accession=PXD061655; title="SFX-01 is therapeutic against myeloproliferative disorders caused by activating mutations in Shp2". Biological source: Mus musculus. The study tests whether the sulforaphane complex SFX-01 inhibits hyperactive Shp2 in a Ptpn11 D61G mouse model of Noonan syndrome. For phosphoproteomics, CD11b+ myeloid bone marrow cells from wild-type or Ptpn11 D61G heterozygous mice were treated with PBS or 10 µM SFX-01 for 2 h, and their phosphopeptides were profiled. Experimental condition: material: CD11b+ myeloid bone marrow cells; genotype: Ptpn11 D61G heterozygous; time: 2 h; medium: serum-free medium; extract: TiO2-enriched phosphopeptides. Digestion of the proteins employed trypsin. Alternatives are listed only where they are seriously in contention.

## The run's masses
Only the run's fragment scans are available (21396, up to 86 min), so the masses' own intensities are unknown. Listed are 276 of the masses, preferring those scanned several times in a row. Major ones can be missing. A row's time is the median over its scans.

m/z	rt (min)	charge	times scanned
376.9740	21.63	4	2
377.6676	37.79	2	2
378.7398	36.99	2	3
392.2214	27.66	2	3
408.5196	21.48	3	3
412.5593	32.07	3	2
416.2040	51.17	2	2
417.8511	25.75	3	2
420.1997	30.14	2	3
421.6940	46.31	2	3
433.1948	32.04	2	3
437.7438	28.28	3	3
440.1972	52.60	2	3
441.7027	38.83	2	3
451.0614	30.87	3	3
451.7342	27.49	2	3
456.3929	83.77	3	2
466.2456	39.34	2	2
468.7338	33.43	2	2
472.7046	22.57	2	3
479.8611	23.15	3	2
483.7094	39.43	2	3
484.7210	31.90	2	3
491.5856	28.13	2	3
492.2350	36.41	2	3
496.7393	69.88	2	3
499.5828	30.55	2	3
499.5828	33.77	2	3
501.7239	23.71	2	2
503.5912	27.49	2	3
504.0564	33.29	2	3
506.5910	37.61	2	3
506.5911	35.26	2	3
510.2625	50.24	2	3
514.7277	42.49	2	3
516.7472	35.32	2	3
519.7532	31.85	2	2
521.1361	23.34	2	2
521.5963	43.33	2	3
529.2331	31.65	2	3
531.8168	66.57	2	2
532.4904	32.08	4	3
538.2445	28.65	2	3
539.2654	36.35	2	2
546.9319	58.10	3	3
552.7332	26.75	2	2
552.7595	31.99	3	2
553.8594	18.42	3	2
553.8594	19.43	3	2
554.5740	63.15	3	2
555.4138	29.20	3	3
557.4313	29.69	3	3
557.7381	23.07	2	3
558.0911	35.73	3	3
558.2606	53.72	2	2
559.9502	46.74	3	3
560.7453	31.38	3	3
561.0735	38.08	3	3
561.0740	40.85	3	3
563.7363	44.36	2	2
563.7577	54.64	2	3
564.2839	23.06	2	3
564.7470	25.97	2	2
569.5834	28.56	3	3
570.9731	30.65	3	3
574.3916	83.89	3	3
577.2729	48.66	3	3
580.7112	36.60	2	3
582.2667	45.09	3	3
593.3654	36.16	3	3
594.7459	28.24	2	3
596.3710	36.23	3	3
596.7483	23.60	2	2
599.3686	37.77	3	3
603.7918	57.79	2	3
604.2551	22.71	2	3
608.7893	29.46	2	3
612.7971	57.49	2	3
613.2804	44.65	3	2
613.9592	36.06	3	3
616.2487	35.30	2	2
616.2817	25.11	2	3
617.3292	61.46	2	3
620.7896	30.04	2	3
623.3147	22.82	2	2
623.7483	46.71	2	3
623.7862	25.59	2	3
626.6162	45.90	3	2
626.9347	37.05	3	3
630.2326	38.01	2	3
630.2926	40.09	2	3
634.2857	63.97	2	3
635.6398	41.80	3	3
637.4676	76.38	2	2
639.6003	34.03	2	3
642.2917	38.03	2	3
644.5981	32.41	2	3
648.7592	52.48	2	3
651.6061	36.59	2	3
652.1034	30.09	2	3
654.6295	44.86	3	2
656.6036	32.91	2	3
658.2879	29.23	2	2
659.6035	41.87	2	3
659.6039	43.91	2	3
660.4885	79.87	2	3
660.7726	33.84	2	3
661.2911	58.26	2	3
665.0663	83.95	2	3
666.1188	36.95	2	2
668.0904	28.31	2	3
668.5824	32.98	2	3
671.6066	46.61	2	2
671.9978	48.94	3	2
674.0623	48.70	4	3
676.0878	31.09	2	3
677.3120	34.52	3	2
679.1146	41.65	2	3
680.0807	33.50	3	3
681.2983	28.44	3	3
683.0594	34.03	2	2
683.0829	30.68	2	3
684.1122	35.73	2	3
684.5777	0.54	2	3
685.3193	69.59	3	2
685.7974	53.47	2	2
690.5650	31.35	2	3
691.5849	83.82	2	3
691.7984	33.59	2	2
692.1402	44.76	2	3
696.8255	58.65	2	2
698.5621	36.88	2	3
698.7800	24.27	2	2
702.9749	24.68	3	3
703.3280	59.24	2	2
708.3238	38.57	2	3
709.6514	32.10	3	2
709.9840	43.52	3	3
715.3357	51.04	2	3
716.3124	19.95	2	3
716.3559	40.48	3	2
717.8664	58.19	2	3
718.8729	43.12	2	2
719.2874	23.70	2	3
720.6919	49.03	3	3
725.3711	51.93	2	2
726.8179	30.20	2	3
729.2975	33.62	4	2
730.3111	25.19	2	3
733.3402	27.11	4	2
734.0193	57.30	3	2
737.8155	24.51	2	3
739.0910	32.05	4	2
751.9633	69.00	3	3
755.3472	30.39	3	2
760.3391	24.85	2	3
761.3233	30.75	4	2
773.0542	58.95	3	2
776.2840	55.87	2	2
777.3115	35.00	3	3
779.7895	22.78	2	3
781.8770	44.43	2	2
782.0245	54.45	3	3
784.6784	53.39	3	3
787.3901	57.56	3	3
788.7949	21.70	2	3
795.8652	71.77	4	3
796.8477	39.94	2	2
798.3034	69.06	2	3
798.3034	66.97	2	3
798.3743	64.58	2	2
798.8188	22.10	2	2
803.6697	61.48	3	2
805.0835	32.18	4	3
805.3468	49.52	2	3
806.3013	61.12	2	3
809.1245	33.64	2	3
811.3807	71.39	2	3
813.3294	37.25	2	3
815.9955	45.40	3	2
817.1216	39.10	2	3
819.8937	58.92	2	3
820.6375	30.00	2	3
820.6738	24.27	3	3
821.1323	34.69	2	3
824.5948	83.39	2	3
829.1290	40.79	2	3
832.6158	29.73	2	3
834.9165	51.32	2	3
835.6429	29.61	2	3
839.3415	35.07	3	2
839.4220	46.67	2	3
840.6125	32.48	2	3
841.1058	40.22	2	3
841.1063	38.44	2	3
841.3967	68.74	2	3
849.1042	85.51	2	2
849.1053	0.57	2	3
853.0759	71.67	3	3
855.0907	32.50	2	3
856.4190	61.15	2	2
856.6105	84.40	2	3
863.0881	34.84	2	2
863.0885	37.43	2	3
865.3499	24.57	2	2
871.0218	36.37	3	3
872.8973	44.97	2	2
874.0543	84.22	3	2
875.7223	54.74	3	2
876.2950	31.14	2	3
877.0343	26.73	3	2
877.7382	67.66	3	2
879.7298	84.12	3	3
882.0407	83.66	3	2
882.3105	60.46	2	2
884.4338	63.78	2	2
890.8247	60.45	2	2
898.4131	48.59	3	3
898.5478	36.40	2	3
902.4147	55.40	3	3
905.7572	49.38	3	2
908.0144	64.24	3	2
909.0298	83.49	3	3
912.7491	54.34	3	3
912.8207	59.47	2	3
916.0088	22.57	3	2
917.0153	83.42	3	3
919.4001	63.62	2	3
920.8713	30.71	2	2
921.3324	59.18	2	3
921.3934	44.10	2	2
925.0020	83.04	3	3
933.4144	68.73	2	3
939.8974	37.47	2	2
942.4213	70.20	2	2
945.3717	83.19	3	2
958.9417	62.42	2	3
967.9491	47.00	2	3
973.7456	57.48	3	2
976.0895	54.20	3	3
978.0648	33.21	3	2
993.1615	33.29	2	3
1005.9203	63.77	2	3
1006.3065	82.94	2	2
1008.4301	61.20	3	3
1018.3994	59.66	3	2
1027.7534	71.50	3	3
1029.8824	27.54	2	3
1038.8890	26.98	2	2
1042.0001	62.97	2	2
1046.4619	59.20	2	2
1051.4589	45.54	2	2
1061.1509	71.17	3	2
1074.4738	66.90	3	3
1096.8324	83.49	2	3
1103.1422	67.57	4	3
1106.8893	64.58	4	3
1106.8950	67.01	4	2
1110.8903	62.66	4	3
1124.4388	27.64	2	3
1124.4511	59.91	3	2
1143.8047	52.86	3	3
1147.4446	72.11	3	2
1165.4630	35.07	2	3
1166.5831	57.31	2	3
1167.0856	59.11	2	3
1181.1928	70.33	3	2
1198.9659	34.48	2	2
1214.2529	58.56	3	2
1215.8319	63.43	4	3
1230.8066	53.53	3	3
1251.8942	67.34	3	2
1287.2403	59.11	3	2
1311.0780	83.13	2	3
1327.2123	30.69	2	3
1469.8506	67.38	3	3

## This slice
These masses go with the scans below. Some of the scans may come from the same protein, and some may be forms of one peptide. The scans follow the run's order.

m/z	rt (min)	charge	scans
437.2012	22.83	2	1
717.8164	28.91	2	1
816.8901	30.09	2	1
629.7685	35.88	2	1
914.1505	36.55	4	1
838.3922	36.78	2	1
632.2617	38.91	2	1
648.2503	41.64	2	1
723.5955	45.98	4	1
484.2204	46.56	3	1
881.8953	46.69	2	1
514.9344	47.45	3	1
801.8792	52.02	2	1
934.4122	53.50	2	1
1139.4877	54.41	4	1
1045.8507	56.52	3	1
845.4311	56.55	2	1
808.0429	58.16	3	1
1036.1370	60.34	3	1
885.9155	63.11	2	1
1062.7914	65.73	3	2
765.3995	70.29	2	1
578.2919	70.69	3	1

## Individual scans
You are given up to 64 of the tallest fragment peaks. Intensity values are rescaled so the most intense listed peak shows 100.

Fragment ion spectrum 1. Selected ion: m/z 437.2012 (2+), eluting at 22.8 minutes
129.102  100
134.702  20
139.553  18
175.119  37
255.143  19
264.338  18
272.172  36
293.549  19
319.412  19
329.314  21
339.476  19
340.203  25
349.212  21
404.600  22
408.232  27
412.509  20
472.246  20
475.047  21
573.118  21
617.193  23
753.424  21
Interpretation: not identified

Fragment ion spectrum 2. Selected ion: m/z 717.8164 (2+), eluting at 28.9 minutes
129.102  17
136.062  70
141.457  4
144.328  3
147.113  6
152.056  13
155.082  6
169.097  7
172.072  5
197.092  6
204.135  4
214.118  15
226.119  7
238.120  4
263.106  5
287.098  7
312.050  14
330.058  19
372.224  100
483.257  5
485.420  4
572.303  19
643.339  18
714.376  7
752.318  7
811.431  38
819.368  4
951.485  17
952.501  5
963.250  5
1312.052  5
Interpretation: VNGDAS(+79.97)PAAAEPGAK
Est. probability: 99%
Annotated peaks:
  147.11 y1
  372.22 y4
  572.30 y6
  643.34 y7
  714.38 y8
  811.43 y9
  214.12 b2
  129.10 y1-H2O
  483.26 y5-H2O
  951.49 y11-H3PO4
  197.09 b2-NH3
  155.08 int. PG
  169.10 int. PA
  172.07 int. NG
  226.12 int. PGA
  287.10 int. NGD

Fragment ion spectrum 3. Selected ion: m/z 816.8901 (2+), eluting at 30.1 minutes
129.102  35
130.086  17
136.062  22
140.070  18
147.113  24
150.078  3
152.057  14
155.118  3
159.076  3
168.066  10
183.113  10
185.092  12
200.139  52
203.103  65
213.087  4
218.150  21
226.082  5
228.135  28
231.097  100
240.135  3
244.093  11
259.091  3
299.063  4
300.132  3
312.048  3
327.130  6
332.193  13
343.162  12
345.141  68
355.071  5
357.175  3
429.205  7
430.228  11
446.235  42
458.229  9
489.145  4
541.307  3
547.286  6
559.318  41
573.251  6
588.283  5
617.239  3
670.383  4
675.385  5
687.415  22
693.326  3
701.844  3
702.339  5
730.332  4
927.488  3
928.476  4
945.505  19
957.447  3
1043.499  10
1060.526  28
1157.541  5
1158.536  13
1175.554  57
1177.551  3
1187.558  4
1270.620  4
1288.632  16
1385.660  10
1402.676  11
Interpretation: TENLDDEEKLNNAK
Est. probability: 99%
Annotated peaks:
  147.11 y1
  218.15 y2
  332.19 y3
  446.24 y4
  559.32 y5
  687.42 y6
  945.51 y8
  1060.53 y9
  1175.55 y10
  588.28 y10++
  1288.63 y11
  1402.68 y12
  701.84 y12++
  231.10 b2
  345.14 b3
  458.23 b4
  573.25 b5
  129.10 y1-H2O
  130.09 y1-NH3
  200.14 y2-H2O
  429.21 y4-NH3
  670.38 y6-NH3
  927.49 y8-H2O
  928.48 y8-NH3
  1043.50 y9-NH3
  1157.54 y10-H2O
  1158.54 y10-NH3
  1270.62 y11-H2O
  1385.66 y12-NH3
  693.33 y12-NH3++
  213.09 b2-H2O
  327.13 b3-H2O
  203.10 a2
  430.23 a4
  226.08 int. EN-H2O
  228.14 int. NL
  244.09 int. EN
  259.09 int. EE
  300.13 int. NNA
  343.16 int. NLD
  357.18 int. ENL
  489.15 int. DDEE
  702.34 y12++ M+1

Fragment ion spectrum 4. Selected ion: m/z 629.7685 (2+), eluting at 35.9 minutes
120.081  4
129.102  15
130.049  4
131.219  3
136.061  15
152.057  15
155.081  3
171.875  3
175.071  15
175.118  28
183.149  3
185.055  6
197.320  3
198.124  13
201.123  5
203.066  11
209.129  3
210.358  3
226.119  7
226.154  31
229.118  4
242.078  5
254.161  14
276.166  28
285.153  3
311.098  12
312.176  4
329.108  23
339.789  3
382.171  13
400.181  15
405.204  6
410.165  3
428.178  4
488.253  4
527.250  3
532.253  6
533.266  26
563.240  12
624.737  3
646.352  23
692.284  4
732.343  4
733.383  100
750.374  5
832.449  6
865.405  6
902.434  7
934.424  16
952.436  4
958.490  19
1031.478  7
Interpretation: DSGS(+79.97)VSLQETR
Est. probability: 98%
Annotated peaks:
  175.12 y1
  276.17 y2
  405.20 y3
  533.27 y4
  646.35 y5
  733.38 y6
  832.45 y7
  203.07 b2
  958.49 y9-H3PO4
  185.06 b2-H2O
  242.08 b3-H2O
  329.11 b4-H3PO4
  428.18 b5-H3PO4
  175.07 a2
  201.12 int. SL

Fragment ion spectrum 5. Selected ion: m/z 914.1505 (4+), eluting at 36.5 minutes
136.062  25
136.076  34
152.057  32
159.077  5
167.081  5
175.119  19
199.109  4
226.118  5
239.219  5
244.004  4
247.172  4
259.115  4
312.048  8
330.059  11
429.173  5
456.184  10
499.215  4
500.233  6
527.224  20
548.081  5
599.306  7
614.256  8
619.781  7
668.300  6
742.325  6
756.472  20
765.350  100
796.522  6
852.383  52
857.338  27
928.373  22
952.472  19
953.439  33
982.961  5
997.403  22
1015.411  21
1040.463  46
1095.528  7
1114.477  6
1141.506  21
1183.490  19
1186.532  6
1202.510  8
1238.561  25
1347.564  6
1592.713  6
Interpretation: SGSSHASQDASVSYPQHHVGNLS(+79.97)PTSTSPNSYER via the M+2 peak
Est. probability: 95%
Annotated peaks:
  175.12 y1
  668.30 y5
  765.35 y6
  852.38 y7
  953.44 y8
  1040.46 y9
  1141.51 y10
  1238.56 y11
  619.78 y11++
  456.18 b5
  527.22 b6
  614.26 b7
  857.34 b9
  429.17 b9++
  928.37 b10
  1015.41 b11
  1114.48 b12
  982.96 y18-H3PO4++
  1095.53 y20-H3PO4++
  997.40 b11-H2O
  1183.49 b13-H2O
  159.08 int. AS
  199.11 int. PT
  226.12 int. PQ
  500.23 int. PQHH
  599.31 int. PQHHV
  136.08 immonium Y

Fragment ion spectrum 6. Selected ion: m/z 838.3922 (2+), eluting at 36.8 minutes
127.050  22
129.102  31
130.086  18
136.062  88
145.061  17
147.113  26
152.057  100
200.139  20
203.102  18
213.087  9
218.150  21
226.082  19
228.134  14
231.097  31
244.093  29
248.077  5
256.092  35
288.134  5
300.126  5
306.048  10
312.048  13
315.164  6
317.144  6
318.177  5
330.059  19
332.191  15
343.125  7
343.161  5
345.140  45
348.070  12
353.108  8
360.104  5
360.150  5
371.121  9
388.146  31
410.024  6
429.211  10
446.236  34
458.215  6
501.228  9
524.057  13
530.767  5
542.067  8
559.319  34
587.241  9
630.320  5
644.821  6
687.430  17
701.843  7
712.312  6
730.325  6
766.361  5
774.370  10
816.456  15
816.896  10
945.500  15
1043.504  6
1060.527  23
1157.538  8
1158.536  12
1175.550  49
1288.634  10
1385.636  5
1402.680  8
Relative to scan 3, this peptide measures about 43.00 Da heavier. Recurring here: that scan's y4, y5, y8, y9, y10, y11, y12 and y12++. Moved by the same mass: that scan's b3 to 388.15, b4 to 501.23.
Interpretation: (+43.01)-TENLDDEEKLNNAK
Est. probability: 90%
Annotated peaks:
  147.11 y1
  218.15 y2
  332.19 y3
  446.24 y4
  559.32 y5
  816.46 y7
  945.50 y8
  1060.53 y9
  530.77 y9++
  1175.55 y10
  1288.63 y11
  644.82 y11++
  1402.68 y12
  701.84 y12++
  766.36 y13++
  145.06 b1
  388.15 b3
  501.23 b4
  129.10 y1-H2O
  130.09 y1-NH3
  200.14 y2-H2O
  315.16 y3-NH3
  429.21 y4-NH3
  1043.50 y9-NH3
  1157.54 y10-H2O
  1158.54 y10-NH3
  256.09 b2-H2O
  371.12 b3-NH3
  360.15 a3
  226.08 int. EN-H2O
  228.13 int. NL
  244.09 int. EN
  343.16 int. NLD
  360.10 int. DDE

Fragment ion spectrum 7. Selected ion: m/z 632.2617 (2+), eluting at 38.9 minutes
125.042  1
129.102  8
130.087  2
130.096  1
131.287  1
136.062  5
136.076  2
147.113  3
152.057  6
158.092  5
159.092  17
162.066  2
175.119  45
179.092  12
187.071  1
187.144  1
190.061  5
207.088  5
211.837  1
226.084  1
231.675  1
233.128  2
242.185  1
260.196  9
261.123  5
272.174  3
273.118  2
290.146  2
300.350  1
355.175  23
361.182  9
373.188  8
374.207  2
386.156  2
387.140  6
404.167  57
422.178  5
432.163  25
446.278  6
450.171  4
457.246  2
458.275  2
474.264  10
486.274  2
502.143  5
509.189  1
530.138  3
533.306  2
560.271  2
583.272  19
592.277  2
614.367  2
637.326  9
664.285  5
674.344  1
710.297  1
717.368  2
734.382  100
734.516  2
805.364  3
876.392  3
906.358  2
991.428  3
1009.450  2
Interpretation: (-17.03)-QNS(+79.97)HPYLADR
Est. probability: 99%
Annotated peaks:
  175.12 y1
  290.15 y2
  361.18 y3
  474.26 y4
  637.33 y5
  734.38 y6
  226.08 b2
  530.14 b4
  158.09 y1-NH3
  273.12 y2-NH3
  432.16 b4-H3PO4
  805.36 b7-H3PO4
  876.39 b8-H3PO4
  991.43 b9-H3PO4
  502.14 a4
  583.27 precursor-H3PO4++
  187.07 int. AD
  233.13 int. PY-CO
  261.12 int. PY
  374.21 int. PYL
  560.27 int. PYLAD
  136.08 immonium Y

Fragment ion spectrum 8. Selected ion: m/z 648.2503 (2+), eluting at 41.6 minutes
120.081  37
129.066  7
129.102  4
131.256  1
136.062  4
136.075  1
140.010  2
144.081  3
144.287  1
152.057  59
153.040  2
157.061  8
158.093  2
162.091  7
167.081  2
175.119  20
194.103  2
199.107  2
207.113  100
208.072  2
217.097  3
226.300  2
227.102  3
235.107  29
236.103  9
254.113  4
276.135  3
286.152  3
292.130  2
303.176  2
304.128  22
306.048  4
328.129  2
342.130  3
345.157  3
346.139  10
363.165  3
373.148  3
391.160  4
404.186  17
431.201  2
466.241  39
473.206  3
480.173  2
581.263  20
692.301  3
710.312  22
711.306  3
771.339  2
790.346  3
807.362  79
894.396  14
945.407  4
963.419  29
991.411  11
Interpretation: SFS(+79.97)SPEDYQR
Est. probability: 99%
Annotated peaks:
  175.12 y1
  303.18 y2
  466.24 y3
  581.26 y4
  710.31 y5
  807.36 y6
  404.19 y6++
  894.40 y7
  235.11 b2
  158.09 y1-NH3
  286.15 y2-NH3
  692.30 y5-H2O
  790.35 y6-NH3
  963.42 y8-H3PO4
  217.10 b2-H2O
  304.13 b3-H3PO4
  391.16 b4-H3PO4
  207.11 a2
  199.11 int. PE-CO
  227.10 int. PE
  292.13 int. YQ
  342.13 int. PED
  120.08 immonium F
  136.08 immonium Y

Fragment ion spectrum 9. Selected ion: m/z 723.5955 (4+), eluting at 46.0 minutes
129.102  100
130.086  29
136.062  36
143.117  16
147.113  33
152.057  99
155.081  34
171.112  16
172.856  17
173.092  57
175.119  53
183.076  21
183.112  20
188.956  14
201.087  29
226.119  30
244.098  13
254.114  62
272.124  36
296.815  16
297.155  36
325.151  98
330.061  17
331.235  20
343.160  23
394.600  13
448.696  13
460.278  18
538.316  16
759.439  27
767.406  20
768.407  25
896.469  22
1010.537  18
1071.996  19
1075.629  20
Interpretation: EAAAVGSSSKDERS(+79.97)PQNLSHAVEEALK via the M+1 peak
Est. probability: 40%
Other candidates: EAAAVGSSSKDERSPQNLS(+79.97)HAVEEALK via the M+1 peak (confidence 15%); EAAAVGS(+79.97)SSKDERSPQNLSHAVEEALK via the M+1 peak (confidence 10%); EAAAVGSSS(+79.97)KDERSPQNLSHAVEEALK via the M+1 peak (confidence 10%); something else (confidence 25%)
Positional isomers that this scan does not fully resolve.
Annotated peaks (top candidate):
  147.11 y1
  331.24 y3
  460.28 y4
  201.09 b2
  272.12 b3
  343.16 b4
  129.10 y1-H2O
  130.09 y1-NH3
  183.08 b2-H2O
  254.11 b3-H2O
  325.15 b4-H2O
  173.09 a2
  143.12 int. AV-CO
  171.11 int. AV
  226.12 int. PQ

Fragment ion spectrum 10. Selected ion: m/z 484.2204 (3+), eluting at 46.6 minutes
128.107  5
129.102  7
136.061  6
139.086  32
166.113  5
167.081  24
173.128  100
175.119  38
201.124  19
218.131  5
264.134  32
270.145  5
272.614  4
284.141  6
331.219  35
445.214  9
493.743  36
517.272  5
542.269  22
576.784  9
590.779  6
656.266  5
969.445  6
Interpretation: SLS(+79.97)PPWEQDRR
Est. probability: 99%
Annotated peaks:
  175.12 y1
  331.22 y2
  166.11 y2++
  445.21 y6++
  493.74 y7++
  542.27 y8++
  201.12 b2
  969.45 y7-NH3
  576.78 y9-H3PO4++
  270.15 b3-H3PO4
  173.13 a2
  656.27 int. PWEQD

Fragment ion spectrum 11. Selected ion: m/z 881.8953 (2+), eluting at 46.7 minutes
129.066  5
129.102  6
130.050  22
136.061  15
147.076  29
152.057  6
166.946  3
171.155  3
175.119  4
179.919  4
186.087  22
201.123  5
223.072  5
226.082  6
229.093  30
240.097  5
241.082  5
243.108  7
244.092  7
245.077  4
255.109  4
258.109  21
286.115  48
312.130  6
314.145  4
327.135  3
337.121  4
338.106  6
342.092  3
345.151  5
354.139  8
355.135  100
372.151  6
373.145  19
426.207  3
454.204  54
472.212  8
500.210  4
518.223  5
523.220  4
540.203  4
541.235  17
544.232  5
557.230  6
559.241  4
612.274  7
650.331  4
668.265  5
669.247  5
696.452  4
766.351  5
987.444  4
Interpretation: no confident match

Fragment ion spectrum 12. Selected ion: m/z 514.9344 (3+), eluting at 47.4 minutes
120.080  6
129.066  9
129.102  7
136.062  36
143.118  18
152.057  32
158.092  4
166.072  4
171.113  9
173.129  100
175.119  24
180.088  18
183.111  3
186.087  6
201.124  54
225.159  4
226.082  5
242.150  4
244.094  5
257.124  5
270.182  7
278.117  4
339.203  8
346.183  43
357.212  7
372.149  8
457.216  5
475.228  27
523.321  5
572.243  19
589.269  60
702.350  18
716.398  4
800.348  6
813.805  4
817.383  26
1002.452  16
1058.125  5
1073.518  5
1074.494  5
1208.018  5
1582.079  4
Interpretation: SLVGIAGQDLNEGNR
Est. probability: 99%
Annotated peaks:
  175.12 y1
  346.18 y3
  475.23 y4
  589.27 y5
  702.35 y6
  817.38 y7
  1002.45 y9
  1073.52 y10
  201.12 b2
  357.21 b4
  158.09 y1-NH3
  457.22 y4-H2O
  572.24 y5-NH3
  800.35 y7-NH3
  183.11 b2-H2O
  339.20 b4-H2O
  523.32 b6-H2O
  173.13 a2
  129.07 int. AG
  143.12 int. GI-CO
  171.11 int. GI
  186.09 int. GQ
  242.15 int. GIA
  244.09 int. QD
  257.12 int. AGQ
  270.18 int. LVG
  372.15 int. AGQD

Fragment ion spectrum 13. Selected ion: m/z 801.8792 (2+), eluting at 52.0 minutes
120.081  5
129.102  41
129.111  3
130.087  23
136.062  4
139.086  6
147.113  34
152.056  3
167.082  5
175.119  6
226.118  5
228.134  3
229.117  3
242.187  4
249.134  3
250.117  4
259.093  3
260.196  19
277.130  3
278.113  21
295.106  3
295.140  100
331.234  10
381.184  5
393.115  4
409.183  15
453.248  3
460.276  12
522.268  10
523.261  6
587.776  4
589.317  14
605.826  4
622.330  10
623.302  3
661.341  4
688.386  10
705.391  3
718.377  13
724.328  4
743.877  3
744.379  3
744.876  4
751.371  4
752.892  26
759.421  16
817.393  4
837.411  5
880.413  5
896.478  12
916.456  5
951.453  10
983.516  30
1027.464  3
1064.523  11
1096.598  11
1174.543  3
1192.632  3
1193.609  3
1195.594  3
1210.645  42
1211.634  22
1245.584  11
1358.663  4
Interpretation: S(+79.97)PQNLSHAVEEALK
Est. probability: 99%
Annotated peaks:
  147.11 y1
  260.20 y2
  331.23 y3
  460.28 y4
  589.32 y5
  688.39 y6
  759.42 y7
  896.48 y8
  983.52 y9
  1096.60 y10
  1210.65 y11
  605.83 y11++
  718.38 y13++
  393.12 b3
  129.10 y1-H2O
  130.09 y1-NH3
  242.19 y2-H2O
  1192.63 y11-H2O
  1193.61 y11-NH3
  661.34 y12-NH3++
  167.08 b2-H3PO4
  295.14 b3-H3PO4
  409.18 b4-H3PO4
  522.27 b5-H3PO4
  817.39 b8-H3PO4
  916.46 b9-H3PO4
  523.26 b10-H3PO4++
  1174.54 b11-H3PO4
  587.78 b11-H3PO4++
  1245.58 b12-H3PO4
  623.30 b12-H3PO4++
  1358.66 b13-H3PO4
  752.89 precursor-H3PO4++
  226.12 int. PQ
  228.13 int. NL
  229.12 int. VE
  259.09 int. EE
  453.25 int. PQNL

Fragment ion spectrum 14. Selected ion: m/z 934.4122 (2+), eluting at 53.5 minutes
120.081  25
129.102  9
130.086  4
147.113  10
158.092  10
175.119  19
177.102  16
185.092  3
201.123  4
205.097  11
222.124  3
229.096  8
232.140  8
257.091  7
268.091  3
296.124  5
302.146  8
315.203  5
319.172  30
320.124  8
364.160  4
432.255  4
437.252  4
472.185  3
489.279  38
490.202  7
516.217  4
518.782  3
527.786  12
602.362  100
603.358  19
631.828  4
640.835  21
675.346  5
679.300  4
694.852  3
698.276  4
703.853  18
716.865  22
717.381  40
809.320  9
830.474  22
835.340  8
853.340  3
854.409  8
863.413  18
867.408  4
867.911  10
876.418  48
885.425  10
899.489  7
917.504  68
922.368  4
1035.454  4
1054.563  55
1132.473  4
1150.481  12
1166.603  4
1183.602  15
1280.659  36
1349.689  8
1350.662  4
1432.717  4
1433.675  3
Interpretation: GFDTS(+79.97)PEHSLDLGISGR
Est. probability: 95%
Annotated peaks:
  175.12 y1
  232.14 y2
  319.17 y3
  432.26 y4
  489.28 y5
  602.36 y6
  830.47 y8
  917.50 y9
  1054.56 y10
  527.79 y10++
  1183.60 y11
  1280.66 y12
  640.84 y12++
  205.10 b2
  320.12 b3
  158.09 y1-NH3
  302.15 y3-NH3
  899.49 y9-H2O
  518.78 y10-H2O++
  631.83 y12-H2O++
  1349.69 y13-H3PO4
  675.35 y13-H3PO4++
  853.34 b8-H3PO4
  177.10 a2
  885.43 precursor-H3PO4++
  201.12 int. SL
  364.16 int. PEH
  679.30 int. PEHSLD
  120.08 immonium F

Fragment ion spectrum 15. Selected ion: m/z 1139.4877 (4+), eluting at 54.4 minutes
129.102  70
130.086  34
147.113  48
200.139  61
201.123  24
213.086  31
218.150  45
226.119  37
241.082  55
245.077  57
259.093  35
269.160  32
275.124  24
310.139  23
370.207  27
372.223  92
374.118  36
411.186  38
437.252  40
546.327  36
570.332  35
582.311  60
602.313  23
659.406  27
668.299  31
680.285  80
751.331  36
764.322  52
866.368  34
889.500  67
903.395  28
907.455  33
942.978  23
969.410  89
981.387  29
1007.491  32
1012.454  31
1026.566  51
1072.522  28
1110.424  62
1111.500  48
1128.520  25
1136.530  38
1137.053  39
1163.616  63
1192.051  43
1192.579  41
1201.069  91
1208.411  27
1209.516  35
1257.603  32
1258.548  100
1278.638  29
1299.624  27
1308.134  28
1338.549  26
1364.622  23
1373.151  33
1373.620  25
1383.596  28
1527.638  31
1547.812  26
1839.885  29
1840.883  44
Interpretation: KAS(+79.97)TSLT(+79.97)DDEVEDEEETIEEEEAHEGLVDHHTELTNLAK via the M+2 peak
Est. probability: 60%
Other candidates: KAS(+79.97)TS(+79.97)LTDDEVEDEEETIEEEEAHEGLVDHHTELTNLAK via the M+2 peak (confidence 20%); KAST(+79.97)SLT(+79.97)DDEVEDEEETIEEEEAHEGLVDHHTELTNLAK via the M+2 peak (confidence 10%); KASTS(+79.97)LT(+79.97)DDEVEDEEETIEEEEAHEGLVDHHTELTNLAK via the M+2 peak (confidence 10%)
Positional isomers that this scan does not fully resolve.
Annotated peaks (top candidate):
  147.11 y1
  218.15 y2
  546.33 y5
  659.41 y6
  889.50 y8
  1026.57 y9
  1163.62 y10
  582.31 y10++
  1278.64 y11
  1547.81 y14
  907.46 y16++
  942.98 y17++
  1007.49 y18++
  1136.53 y20++
  1201.07 y21++
  1257.60 y22++
  1308.13 y23++
  200.14 b2
  668.30 b6
  1208.41 b10
  129.10 y1-H2O
  130.09 y1-NH3
  201.12 y2-NH3
  1192.05 y21-H2O++
  1299.62 y23-NH3++
  269.16 b3-H3PO4
  370.21 b4-H3PO4
  570.33 b6-H3PO4
  751.33 b7-H3PO4
  866.37 b8-H3PO4
  981.39 b9-H3PO4
  1110.42 b10-H3PO4
  1209.52 b11-H3PO4
  1338.55 b12-H3PO4
  241.08 int. EE-H2O
  245.08 int. DE
  259.09 int. EE
  275.12 int. HH
  374.12 int. EDE

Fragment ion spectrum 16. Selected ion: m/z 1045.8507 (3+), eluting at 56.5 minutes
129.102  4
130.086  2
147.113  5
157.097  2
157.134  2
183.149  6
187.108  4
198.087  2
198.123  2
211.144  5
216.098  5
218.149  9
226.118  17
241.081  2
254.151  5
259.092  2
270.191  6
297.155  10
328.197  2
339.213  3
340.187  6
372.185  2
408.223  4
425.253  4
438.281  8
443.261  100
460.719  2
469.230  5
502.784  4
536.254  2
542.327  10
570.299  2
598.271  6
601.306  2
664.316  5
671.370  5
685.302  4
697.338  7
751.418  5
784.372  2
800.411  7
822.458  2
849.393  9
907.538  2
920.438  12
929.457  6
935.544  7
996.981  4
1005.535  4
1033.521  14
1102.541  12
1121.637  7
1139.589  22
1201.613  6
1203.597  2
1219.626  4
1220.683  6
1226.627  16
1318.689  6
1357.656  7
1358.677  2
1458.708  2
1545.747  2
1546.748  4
Interpretation: RLS(+79.97)VQGQAISVVGSQSTMSPLEEEVPQAK
Est. probability: 99%
Annotated peaks:
  147.11 y1
  218.15 y2
  443.26 y4
  542.33 y5
  671.37 y6
  800.41 y7
  929.46 y8
  1139.59 y10
  570.30 y10++
  1226.63 y11
  1357.66 y12
  1458.71 y13
  1545.75 y14
  270.19 b2
  536.25 b4
  664.32 b5
  849.39 b7
  920.44 b8
  460.72 b8++
  1033.52 b9
  1219.63 b11
  1318.69 b12
  129.10 y1-H2O
  130.09 y1-NH3
  328.20 y3-H2O
  425.25 y4-H2O
  339.21 b3-H3PO4
  438.28 b4-H3PO4
  751.42 b7-H3PO4
  822.46 b8-H3PO4
  935.54 b9-H3PO4
  1102.54 b10-H2O
  1121.64 b11-H3PO4
  1201.61 b11-H2O
  601.31 b11-H2O++
  1358.68 b13-NH3
  157.10 int. VG
  183.15 int. PL-CO
  187.11 int. SV
  198.09 int. SQ-H2O
  198.12 int. PQ-CO
  211.14 int. PL
  216.10 int. SQ
  226.12 int. PQ
  241.08 int. EE-H2O
  259.09 int. EE
  297.16 int. PQA
  340.19 int. PLE
  372.19 int. VGSQ
  469.23 int. PLEE
  598.27 int. PLEEE
  697.34 int. PLEEEV

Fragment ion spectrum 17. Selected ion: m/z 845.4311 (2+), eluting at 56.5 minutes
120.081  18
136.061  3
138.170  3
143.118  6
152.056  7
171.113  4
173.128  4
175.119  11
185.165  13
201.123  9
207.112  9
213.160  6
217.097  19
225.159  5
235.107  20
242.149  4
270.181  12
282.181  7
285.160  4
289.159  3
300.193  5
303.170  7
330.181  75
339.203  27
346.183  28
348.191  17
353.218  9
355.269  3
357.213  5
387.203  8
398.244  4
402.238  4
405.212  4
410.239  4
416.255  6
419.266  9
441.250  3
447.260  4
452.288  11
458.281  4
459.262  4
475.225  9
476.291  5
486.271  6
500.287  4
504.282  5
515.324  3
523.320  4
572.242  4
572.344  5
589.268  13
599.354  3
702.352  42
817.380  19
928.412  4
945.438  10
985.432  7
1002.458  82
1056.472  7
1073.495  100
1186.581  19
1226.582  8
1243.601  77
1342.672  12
Compared with scan 12, the neutral mass is about 147.07 Da heavier. Recurring here: that scan's y1, y3, y4, y5, y6, y7, y9 and y10. Shifted by that mass: scan 12's b2 to 348.19 (b3 here), b4 to 504.28 (b5 here).
Interpretation: FSLVGIAGQDLNEGNR
Est. probability: 99%
Annotated peaks:
  175.12 y1
  289.16 y2
  346.18 y3
  475.23 y4
  589.27 y5
  702.35 y6
  817.38 y7
  945.44 y8
  1002.46 y9
  1073.50 y10
  1186.58 y11
  1243.60 y12
  1342.67 y13
  235.11 b2
  348.19 b3
  447.26 b4
  504.28 b5
  572.24 y5-NH3
  928.41 y8-NH3
  985.43 y9-NH3
  1056.47 y10-NH3
  1226.58 y12-NH3
  217.10 b2-H2O
  330.18 b3-H2O
  486.27 b5-H2O
  599.35 b6-H2O
  207.11 a2
  419.27 a4
  143.12 int. GI-CO
  171.11 int. GI
  173.13 int. SL-CO
  185.17 int. LV-CO
  201.12 int. SL
  213.16 int. LV
  242.15 int. GIA
  270.18 int. LVG
  282.18 int. SLV-H2O
  300.19 int. SLV
  357.21 int. SLVG
  120.08 immonium F

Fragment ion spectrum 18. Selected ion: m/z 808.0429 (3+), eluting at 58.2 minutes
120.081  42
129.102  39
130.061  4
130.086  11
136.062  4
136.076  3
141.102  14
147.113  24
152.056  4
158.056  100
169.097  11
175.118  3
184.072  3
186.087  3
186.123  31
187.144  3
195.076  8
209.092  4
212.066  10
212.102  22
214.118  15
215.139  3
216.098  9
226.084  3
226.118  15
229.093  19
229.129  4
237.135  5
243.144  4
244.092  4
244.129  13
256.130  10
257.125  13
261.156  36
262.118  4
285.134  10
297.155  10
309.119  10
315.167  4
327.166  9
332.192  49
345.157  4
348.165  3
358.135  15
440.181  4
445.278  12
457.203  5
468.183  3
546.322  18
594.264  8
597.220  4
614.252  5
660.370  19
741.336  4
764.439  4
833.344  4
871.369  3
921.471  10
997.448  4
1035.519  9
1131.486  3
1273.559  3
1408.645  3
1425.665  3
Interpretation: (+43.01)-NVNNEVHFFENNNFNTIANK
Est. probability: 85%
Other candidates: something else (confidence 15%)
Annotated peaks:
  147.11 y1
  261.16 y2
  332.19 y3
  445.28 y4
  546.32 y5
  660.37 y6
  921.47 y8
  1035.52 y9
  1425.67 y12
  158.06 b1
  257.13 b2
  614.25 b5
  997.45 b8
  1273.56 b10
  129.10 y1-H2O
  130.09 y1-NH3
  243.14 y2-H2O
  244.13 y2-NH3
  315.17 y3-NH3
  1408.65 y12-NH3
  468.18 b4-NH3
  597.22 b5-NH3
  833.34 b7-NH3
  130.06 a1
  229.13 a2
  186.09 int. AN
  186.12 int. VN-CO
  187.14 int. TI-CO
  214.12 int. VN
  215.14 int. TI
  216.10 int. NT
  226.08 int. NE-H2O
  229.09 int. NN
  237.14 int. VH
  244.09 int. NE
  262.12 int. NF
  285.13 int. HF
  358.14 int. NNE
  457.20 int. VNNE
  120.08 immonium F

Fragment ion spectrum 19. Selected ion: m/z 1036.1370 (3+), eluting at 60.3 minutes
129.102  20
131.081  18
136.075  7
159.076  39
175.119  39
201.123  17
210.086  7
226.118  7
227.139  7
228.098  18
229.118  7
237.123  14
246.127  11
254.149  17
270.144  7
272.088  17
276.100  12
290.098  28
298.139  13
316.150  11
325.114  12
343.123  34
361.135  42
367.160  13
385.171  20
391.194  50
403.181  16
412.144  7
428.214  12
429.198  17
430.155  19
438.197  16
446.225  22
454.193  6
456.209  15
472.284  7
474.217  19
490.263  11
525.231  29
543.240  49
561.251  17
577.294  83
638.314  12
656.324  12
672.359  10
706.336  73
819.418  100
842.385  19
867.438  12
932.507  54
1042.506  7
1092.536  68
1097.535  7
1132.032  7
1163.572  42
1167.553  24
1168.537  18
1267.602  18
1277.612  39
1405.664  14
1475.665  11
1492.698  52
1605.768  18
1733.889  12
Interpretation: ASSDLSIAS(+79.97)SEEDKLSQNAC(+57.02)ILESVSER via the M+1 peak
Est. probability: 70%
Other candidates: ASSDLSIASS(+79.97)EEDKLSQNAC(+57.02)ILESVSER via the M+1 peak (confidence 30%)
Positional isomers that this scan does not fully resolve.
Annotated peaks (top candidate):
  175.12 y1
  391.19 y3
  490.26 y4
  577.29 y5
  706.34 y6
  819.42 y7
  932.51 y8
  1092.54 y9
  1163.57 y10
  1277.61 y11
  1405.66 y12
  1492.70 y13
  1733.89 y15
  867.44 y15++
  159.08 b2
  361.14 b4
  474.22 b5
  561.25 b6
  237.12 y4-NH3++
  1475.67 y13-NH3
  1132.03 y20-H3PO4++
  1167.55 y21-H3PO4++
  1267.60 y23-H3PO4++
  228.10 b3-H2O
  343.12 b4-H2O
  456.21 b5-H2O
  543.24 b6-H2O
  656.32 b7-H2O
  131.08 a2
  446.23 a5
  201.12 int. LS
  229.12 int. DL
  272.09 int. SSD-H2O
  290.10 int. SSD
  298.14 int. SDL-H2O
  316.15 int. SDL
  403.18 int. SSDL

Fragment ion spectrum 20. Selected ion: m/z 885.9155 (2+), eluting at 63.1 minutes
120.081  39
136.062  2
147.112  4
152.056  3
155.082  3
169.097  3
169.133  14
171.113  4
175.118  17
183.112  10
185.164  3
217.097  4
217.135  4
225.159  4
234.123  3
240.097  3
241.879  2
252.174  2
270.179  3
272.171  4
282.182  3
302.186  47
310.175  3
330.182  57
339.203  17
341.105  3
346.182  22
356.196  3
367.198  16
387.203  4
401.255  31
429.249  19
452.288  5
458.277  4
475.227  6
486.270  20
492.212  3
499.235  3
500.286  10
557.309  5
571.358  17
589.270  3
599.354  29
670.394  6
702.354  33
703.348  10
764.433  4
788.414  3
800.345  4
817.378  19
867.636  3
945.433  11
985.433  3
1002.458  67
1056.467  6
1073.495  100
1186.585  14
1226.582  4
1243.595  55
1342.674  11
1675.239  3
Interpretation: FS(+79.97)LVGIAGQDLNEGNR via the M+1 peak
Est. probability: 99%
Annotated peaks:
  175.12 y1
  346.18 y3
  475.23 y4
  589.27 y5
  702.35 y6
  817.38 y7
  945.43 y8
  1002.46 y9
  1073.50 y10
  1186.59 y11
  1243.60 y12
  1342.67 y13
  800.35 y7-NH3
  985.43 y9-NH3
  1056.47 y10-NH3
  1226.58 y12-NH3
  217.10 b2-H3PO4
  330.18 b3-H3PO4
  429.25 b4-H3PO4
  486.27 b5-H3PO4
  599.35 b6-H3PO4
  670.39 b7-H3PO4
  171.11 int. GI
  270.18 int. LVG
  120.08 immonium F

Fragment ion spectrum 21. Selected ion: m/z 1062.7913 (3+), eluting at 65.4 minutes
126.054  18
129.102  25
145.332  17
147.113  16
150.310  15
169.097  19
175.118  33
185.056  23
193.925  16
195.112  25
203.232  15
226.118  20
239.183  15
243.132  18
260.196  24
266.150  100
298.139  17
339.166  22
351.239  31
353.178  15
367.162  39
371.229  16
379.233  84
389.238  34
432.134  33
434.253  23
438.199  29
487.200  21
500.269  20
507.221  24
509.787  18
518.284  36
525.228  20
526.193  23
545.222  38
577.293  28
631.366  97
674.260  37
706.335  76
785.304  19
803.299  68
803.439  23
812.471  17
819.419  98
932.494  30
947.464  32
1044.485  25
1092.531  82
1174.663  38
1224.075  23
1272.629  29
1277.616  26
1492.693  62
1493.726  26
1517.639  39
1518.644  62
Interpretation: ASSDLS(+79.97)IAS(+79.97)SEEDKLSQNAC(+57.02)ILESVSER via the M+1 peak
Est. probability: 20%
Other candidates: ASSDLS(+79.97)IASS(+79.97)EEDKLSQNAC(+57.02)ILESVSER via the M+1 peak (confidence 15%); ASS(+79.97)DLSIAS(+79.97)SEEDKLSQNAC(+57.02)ILESVSER via the M+1 peak (confidence 10%); ASS(+79.97)DLSIASS(+79.97)EEDKLSQNAC(+57.02)ILESVSER via the M+1 peak (confidence 10%); something else (confidence 45%)
Positional isomers that this scan does not fully resolve.
Annotated peaks (top candidate):
  175.12 y1
  577.29 y5
  706.34 y6
  819.42 y7
  932.49 y8
  1092.53 y9
  1277.62 y11
  1492.69 y13
  1224.08 y22-H3PO4++

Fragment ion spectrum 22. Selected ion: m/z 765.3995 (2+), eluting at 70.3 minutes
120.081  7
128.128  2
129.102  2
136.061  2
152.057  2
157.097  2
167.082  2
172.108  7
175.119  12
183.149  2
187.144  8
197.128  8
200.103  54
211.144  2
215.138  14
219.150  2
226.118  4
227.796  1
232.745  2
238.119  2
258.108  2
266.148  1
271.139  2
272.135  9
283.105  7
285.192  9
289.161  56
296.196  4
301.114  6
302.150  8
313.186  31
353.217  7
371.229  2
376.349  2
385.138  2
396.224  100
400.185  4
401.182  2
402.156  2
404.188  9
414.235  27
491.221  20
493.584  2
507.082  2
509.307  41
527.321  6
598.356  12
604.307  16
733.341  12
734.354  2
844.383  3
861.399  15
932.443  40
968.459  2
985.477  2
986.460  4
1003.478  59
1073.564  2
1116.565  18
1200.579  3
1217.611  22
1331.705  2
Interpretation: (+43.01)-GVITIAAQELSDNR
Est. probability: 90%
Annotated peaks:
  175.12 y1
  289.16 y2
  404.19 y3
  491.22 y4
  604.31 y5
  733.34 y6
  861.40 y7
  932.44 y8
  1003.48 y9
  1116.57 y10
  1217.61 y11
  200.10 b2
  313.19 b3
  414.24 b4
  527.32 b5
  598.36 b6
  272.14 y2-NH3
  844.38 y7-NH3
  985.48 y9-H2O
  986.46 y9-NH3
  1200.58 y11-NH3
  396.22 b4-H2O
  509.31 b5-H2O
  172.11 a2
  285.19 a3
  187.14 int. IT-CO
  197.13 int. IT-H2O
  215.14 int. IT
  258.11 int. QE
  271.14 int. AAQ
  400.19 int. AAQE

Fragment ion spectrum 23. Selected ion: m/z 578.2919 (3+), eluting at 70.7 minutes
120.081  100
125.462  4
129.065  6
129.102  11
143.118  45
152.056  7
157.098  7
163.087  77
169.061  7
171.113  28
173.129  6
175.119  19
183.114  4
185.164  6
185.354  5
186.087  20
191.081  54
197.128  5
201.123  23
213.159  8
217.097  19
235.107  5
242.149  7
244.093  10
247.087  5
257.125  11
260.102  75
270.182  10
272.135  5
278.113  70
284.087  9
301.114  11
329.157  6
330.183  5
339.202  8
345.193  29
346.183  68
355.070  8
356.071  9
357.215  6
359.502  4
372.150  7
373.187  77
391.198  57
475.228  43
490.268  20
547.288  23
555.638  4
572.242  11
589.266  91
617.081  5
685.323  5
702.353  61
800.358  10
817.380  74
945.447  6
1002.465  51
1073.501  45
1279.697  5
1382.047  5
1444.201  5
Against scan 17, this peptide measures about 43.01 Da heavier. Recurring here: scan 17's y3, y4, y5, y6, y7, y8, y9 and y10. Moved by the same mass: scan 17's b2 to 278.11, b3 to 391.20, b4 to 490.27, b5 to 547.29.
Interpretation: (+43.01)-FSLVGIAGQDLNEGNR
Est. probability: 90%
Annotated peaks:
  175.12 y1
  346.18 y3
  475.23 y4
  589.27 y5
  702.35 y6
  817.38 y7
  945.45 y8
  1002.47 y9
  1073.50 y10
  191.08 b1
  278.11 b2
  391.20 b3
  490.27 b4
  547.29 b5
  272.14 y2-NH3
  329.16 y3-NH3
  572.24 y5-NH3
  685.32 y6-NH3
  800.36 y7-NH3
  260.10 b2-H2O
  373.19 b3-H2O
  163.09 a1
  129.07 int. AG
  129.10 int. VG-CO
  143.12 int. GI-CO
  157.10 int. VG
  171.11 int. GI
  173.13 int. SL-CO
  183.11 int. SL-H2O
  185.16 int. LV-CO
  186.09 int. GQ
  201.12 int. SL
  213.16 int. LV
  242.15 int. GIA
  244.09 int. QD
  257.13 int. AGQ
  270.18 int. LVG
  301.11 int. GQD
  357.22 int. SLVG
  372.15 int. AGQD
  120.08 immonium F

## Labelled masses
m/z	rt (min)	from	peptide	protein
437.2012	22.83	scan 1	unknown	-
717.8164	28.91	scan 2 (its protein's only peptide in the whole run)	VNGDAS(+79.97)PAAAEPGAK	Marcks (rests on one peptide)
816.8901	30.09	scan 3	TENLDDEEKLNNAK	Lcp1
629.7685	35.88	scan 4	DSGS(+79.97)VSLQETR	Slk
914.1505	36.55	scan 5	SGSSHASQDASVSYPQHHVGNLS(+79.97)PTSTSPNSYER via the M+2 peak	Rbm7
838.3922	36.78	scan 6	(+43.01)-TENLDDEEKLNNAK	Lcp1
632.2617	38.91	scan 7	(-17.03)-QNS(+79.97)HPYLADR	Rbm7
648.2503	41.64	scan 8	SFS(+79.97)SPEDYQR	Rbm7
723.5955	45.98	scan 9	EAAAVGSSSKDERS(+79.97)PQNLSHAVEEALK via the M+1 peak (only a guess)	Sympk, if the peptide is right
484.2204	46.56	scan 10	SLS(+79.97)PPWEQDRR	Mia2
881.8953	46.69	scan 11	unknown	-
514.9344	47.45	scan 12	SLVGIAGQDLNEGNR	Lcp1
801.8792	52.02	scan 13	S(+79.97)PQNLSHAVEEALK	Sympk
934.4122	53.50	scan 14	GFDTS(+79.97)PEHSLDLGISGR	Ep400
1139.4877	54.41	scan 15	KAS(+79.97)TSLT(+79.97)DDEVEDEEETIEEEEAHEGLVDHHTELTNLAK via the M+2 peak (site uncertain)	Ep400
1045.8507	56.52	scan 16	RLS(+79.97)VQGQAISVVGSQSTMSPLEEEVPQAK	Sympk
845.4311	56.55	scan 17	FSLVGIAGQDLNEGNR	Lcp1
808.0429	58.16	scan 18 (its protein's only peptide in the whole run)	(+43.01)-NVNNEVHFFENNNFNTIANK	Eif2a (rests on one peptide)
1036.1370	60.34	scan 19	ASSDLSIAS(+79.97)SEEDKLSQNAC(+57.02)ILESVSER via the M+1 peak (site uncertain)	Slk
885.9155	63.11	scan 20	FS(+79.97)LVGIAGQDLNEGNR via the M+1 peak	Lcp1
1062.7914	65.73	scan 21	ASSDLS(+79.97)IAS(+79.97)SEEDKLSQNAC(+57.02)ILESVSER via the M+1 peak (only a guess)	Slk, if the peptide is right
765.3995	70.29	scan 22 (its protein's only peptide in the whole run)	(+43.01)-GVITIAAQELSDNR	Cpne2 (rests on one peptide)
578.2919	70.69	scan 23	(+43.01)-FSLVGIAGQDLNEGNR	Lcp1

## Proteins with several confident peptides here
- Scans 3, 6, 12, 17, 20 and 23: 3 peptides of Plastin-2 (Lcp1, Q61233). These scans cover residues 473-488 and 571-584 of its 627 residues.
- Scans 4 and 19: 2 peptides of STE20-like serine/threonine-protein kinase (Slk, O54988). These scans cover residues 339-366 and 774-784 of its 1233 residues. Scan 21 may belong here too.
- Scans 5, 7 and 8: 3 peptides of RNA-binding protein 7 (Rbm7, Q9CQT2). These scans cover residues 86-119, 134-143 and 201-210 of its 265 residues.
- Scans 13 and 16: 2 peptides of Symplekin (Sympk, Q80X82). These scans cover residues 492-520 and 1260-1273 of its 1288 residues. Scan 9 may belong here too.
- Scans 14 and 15: 2 peptides of E1A-binding protein p400 (Ep400, Q8CHI8). These scans cover residues 919-935 and 938-976 of its 3072 residues.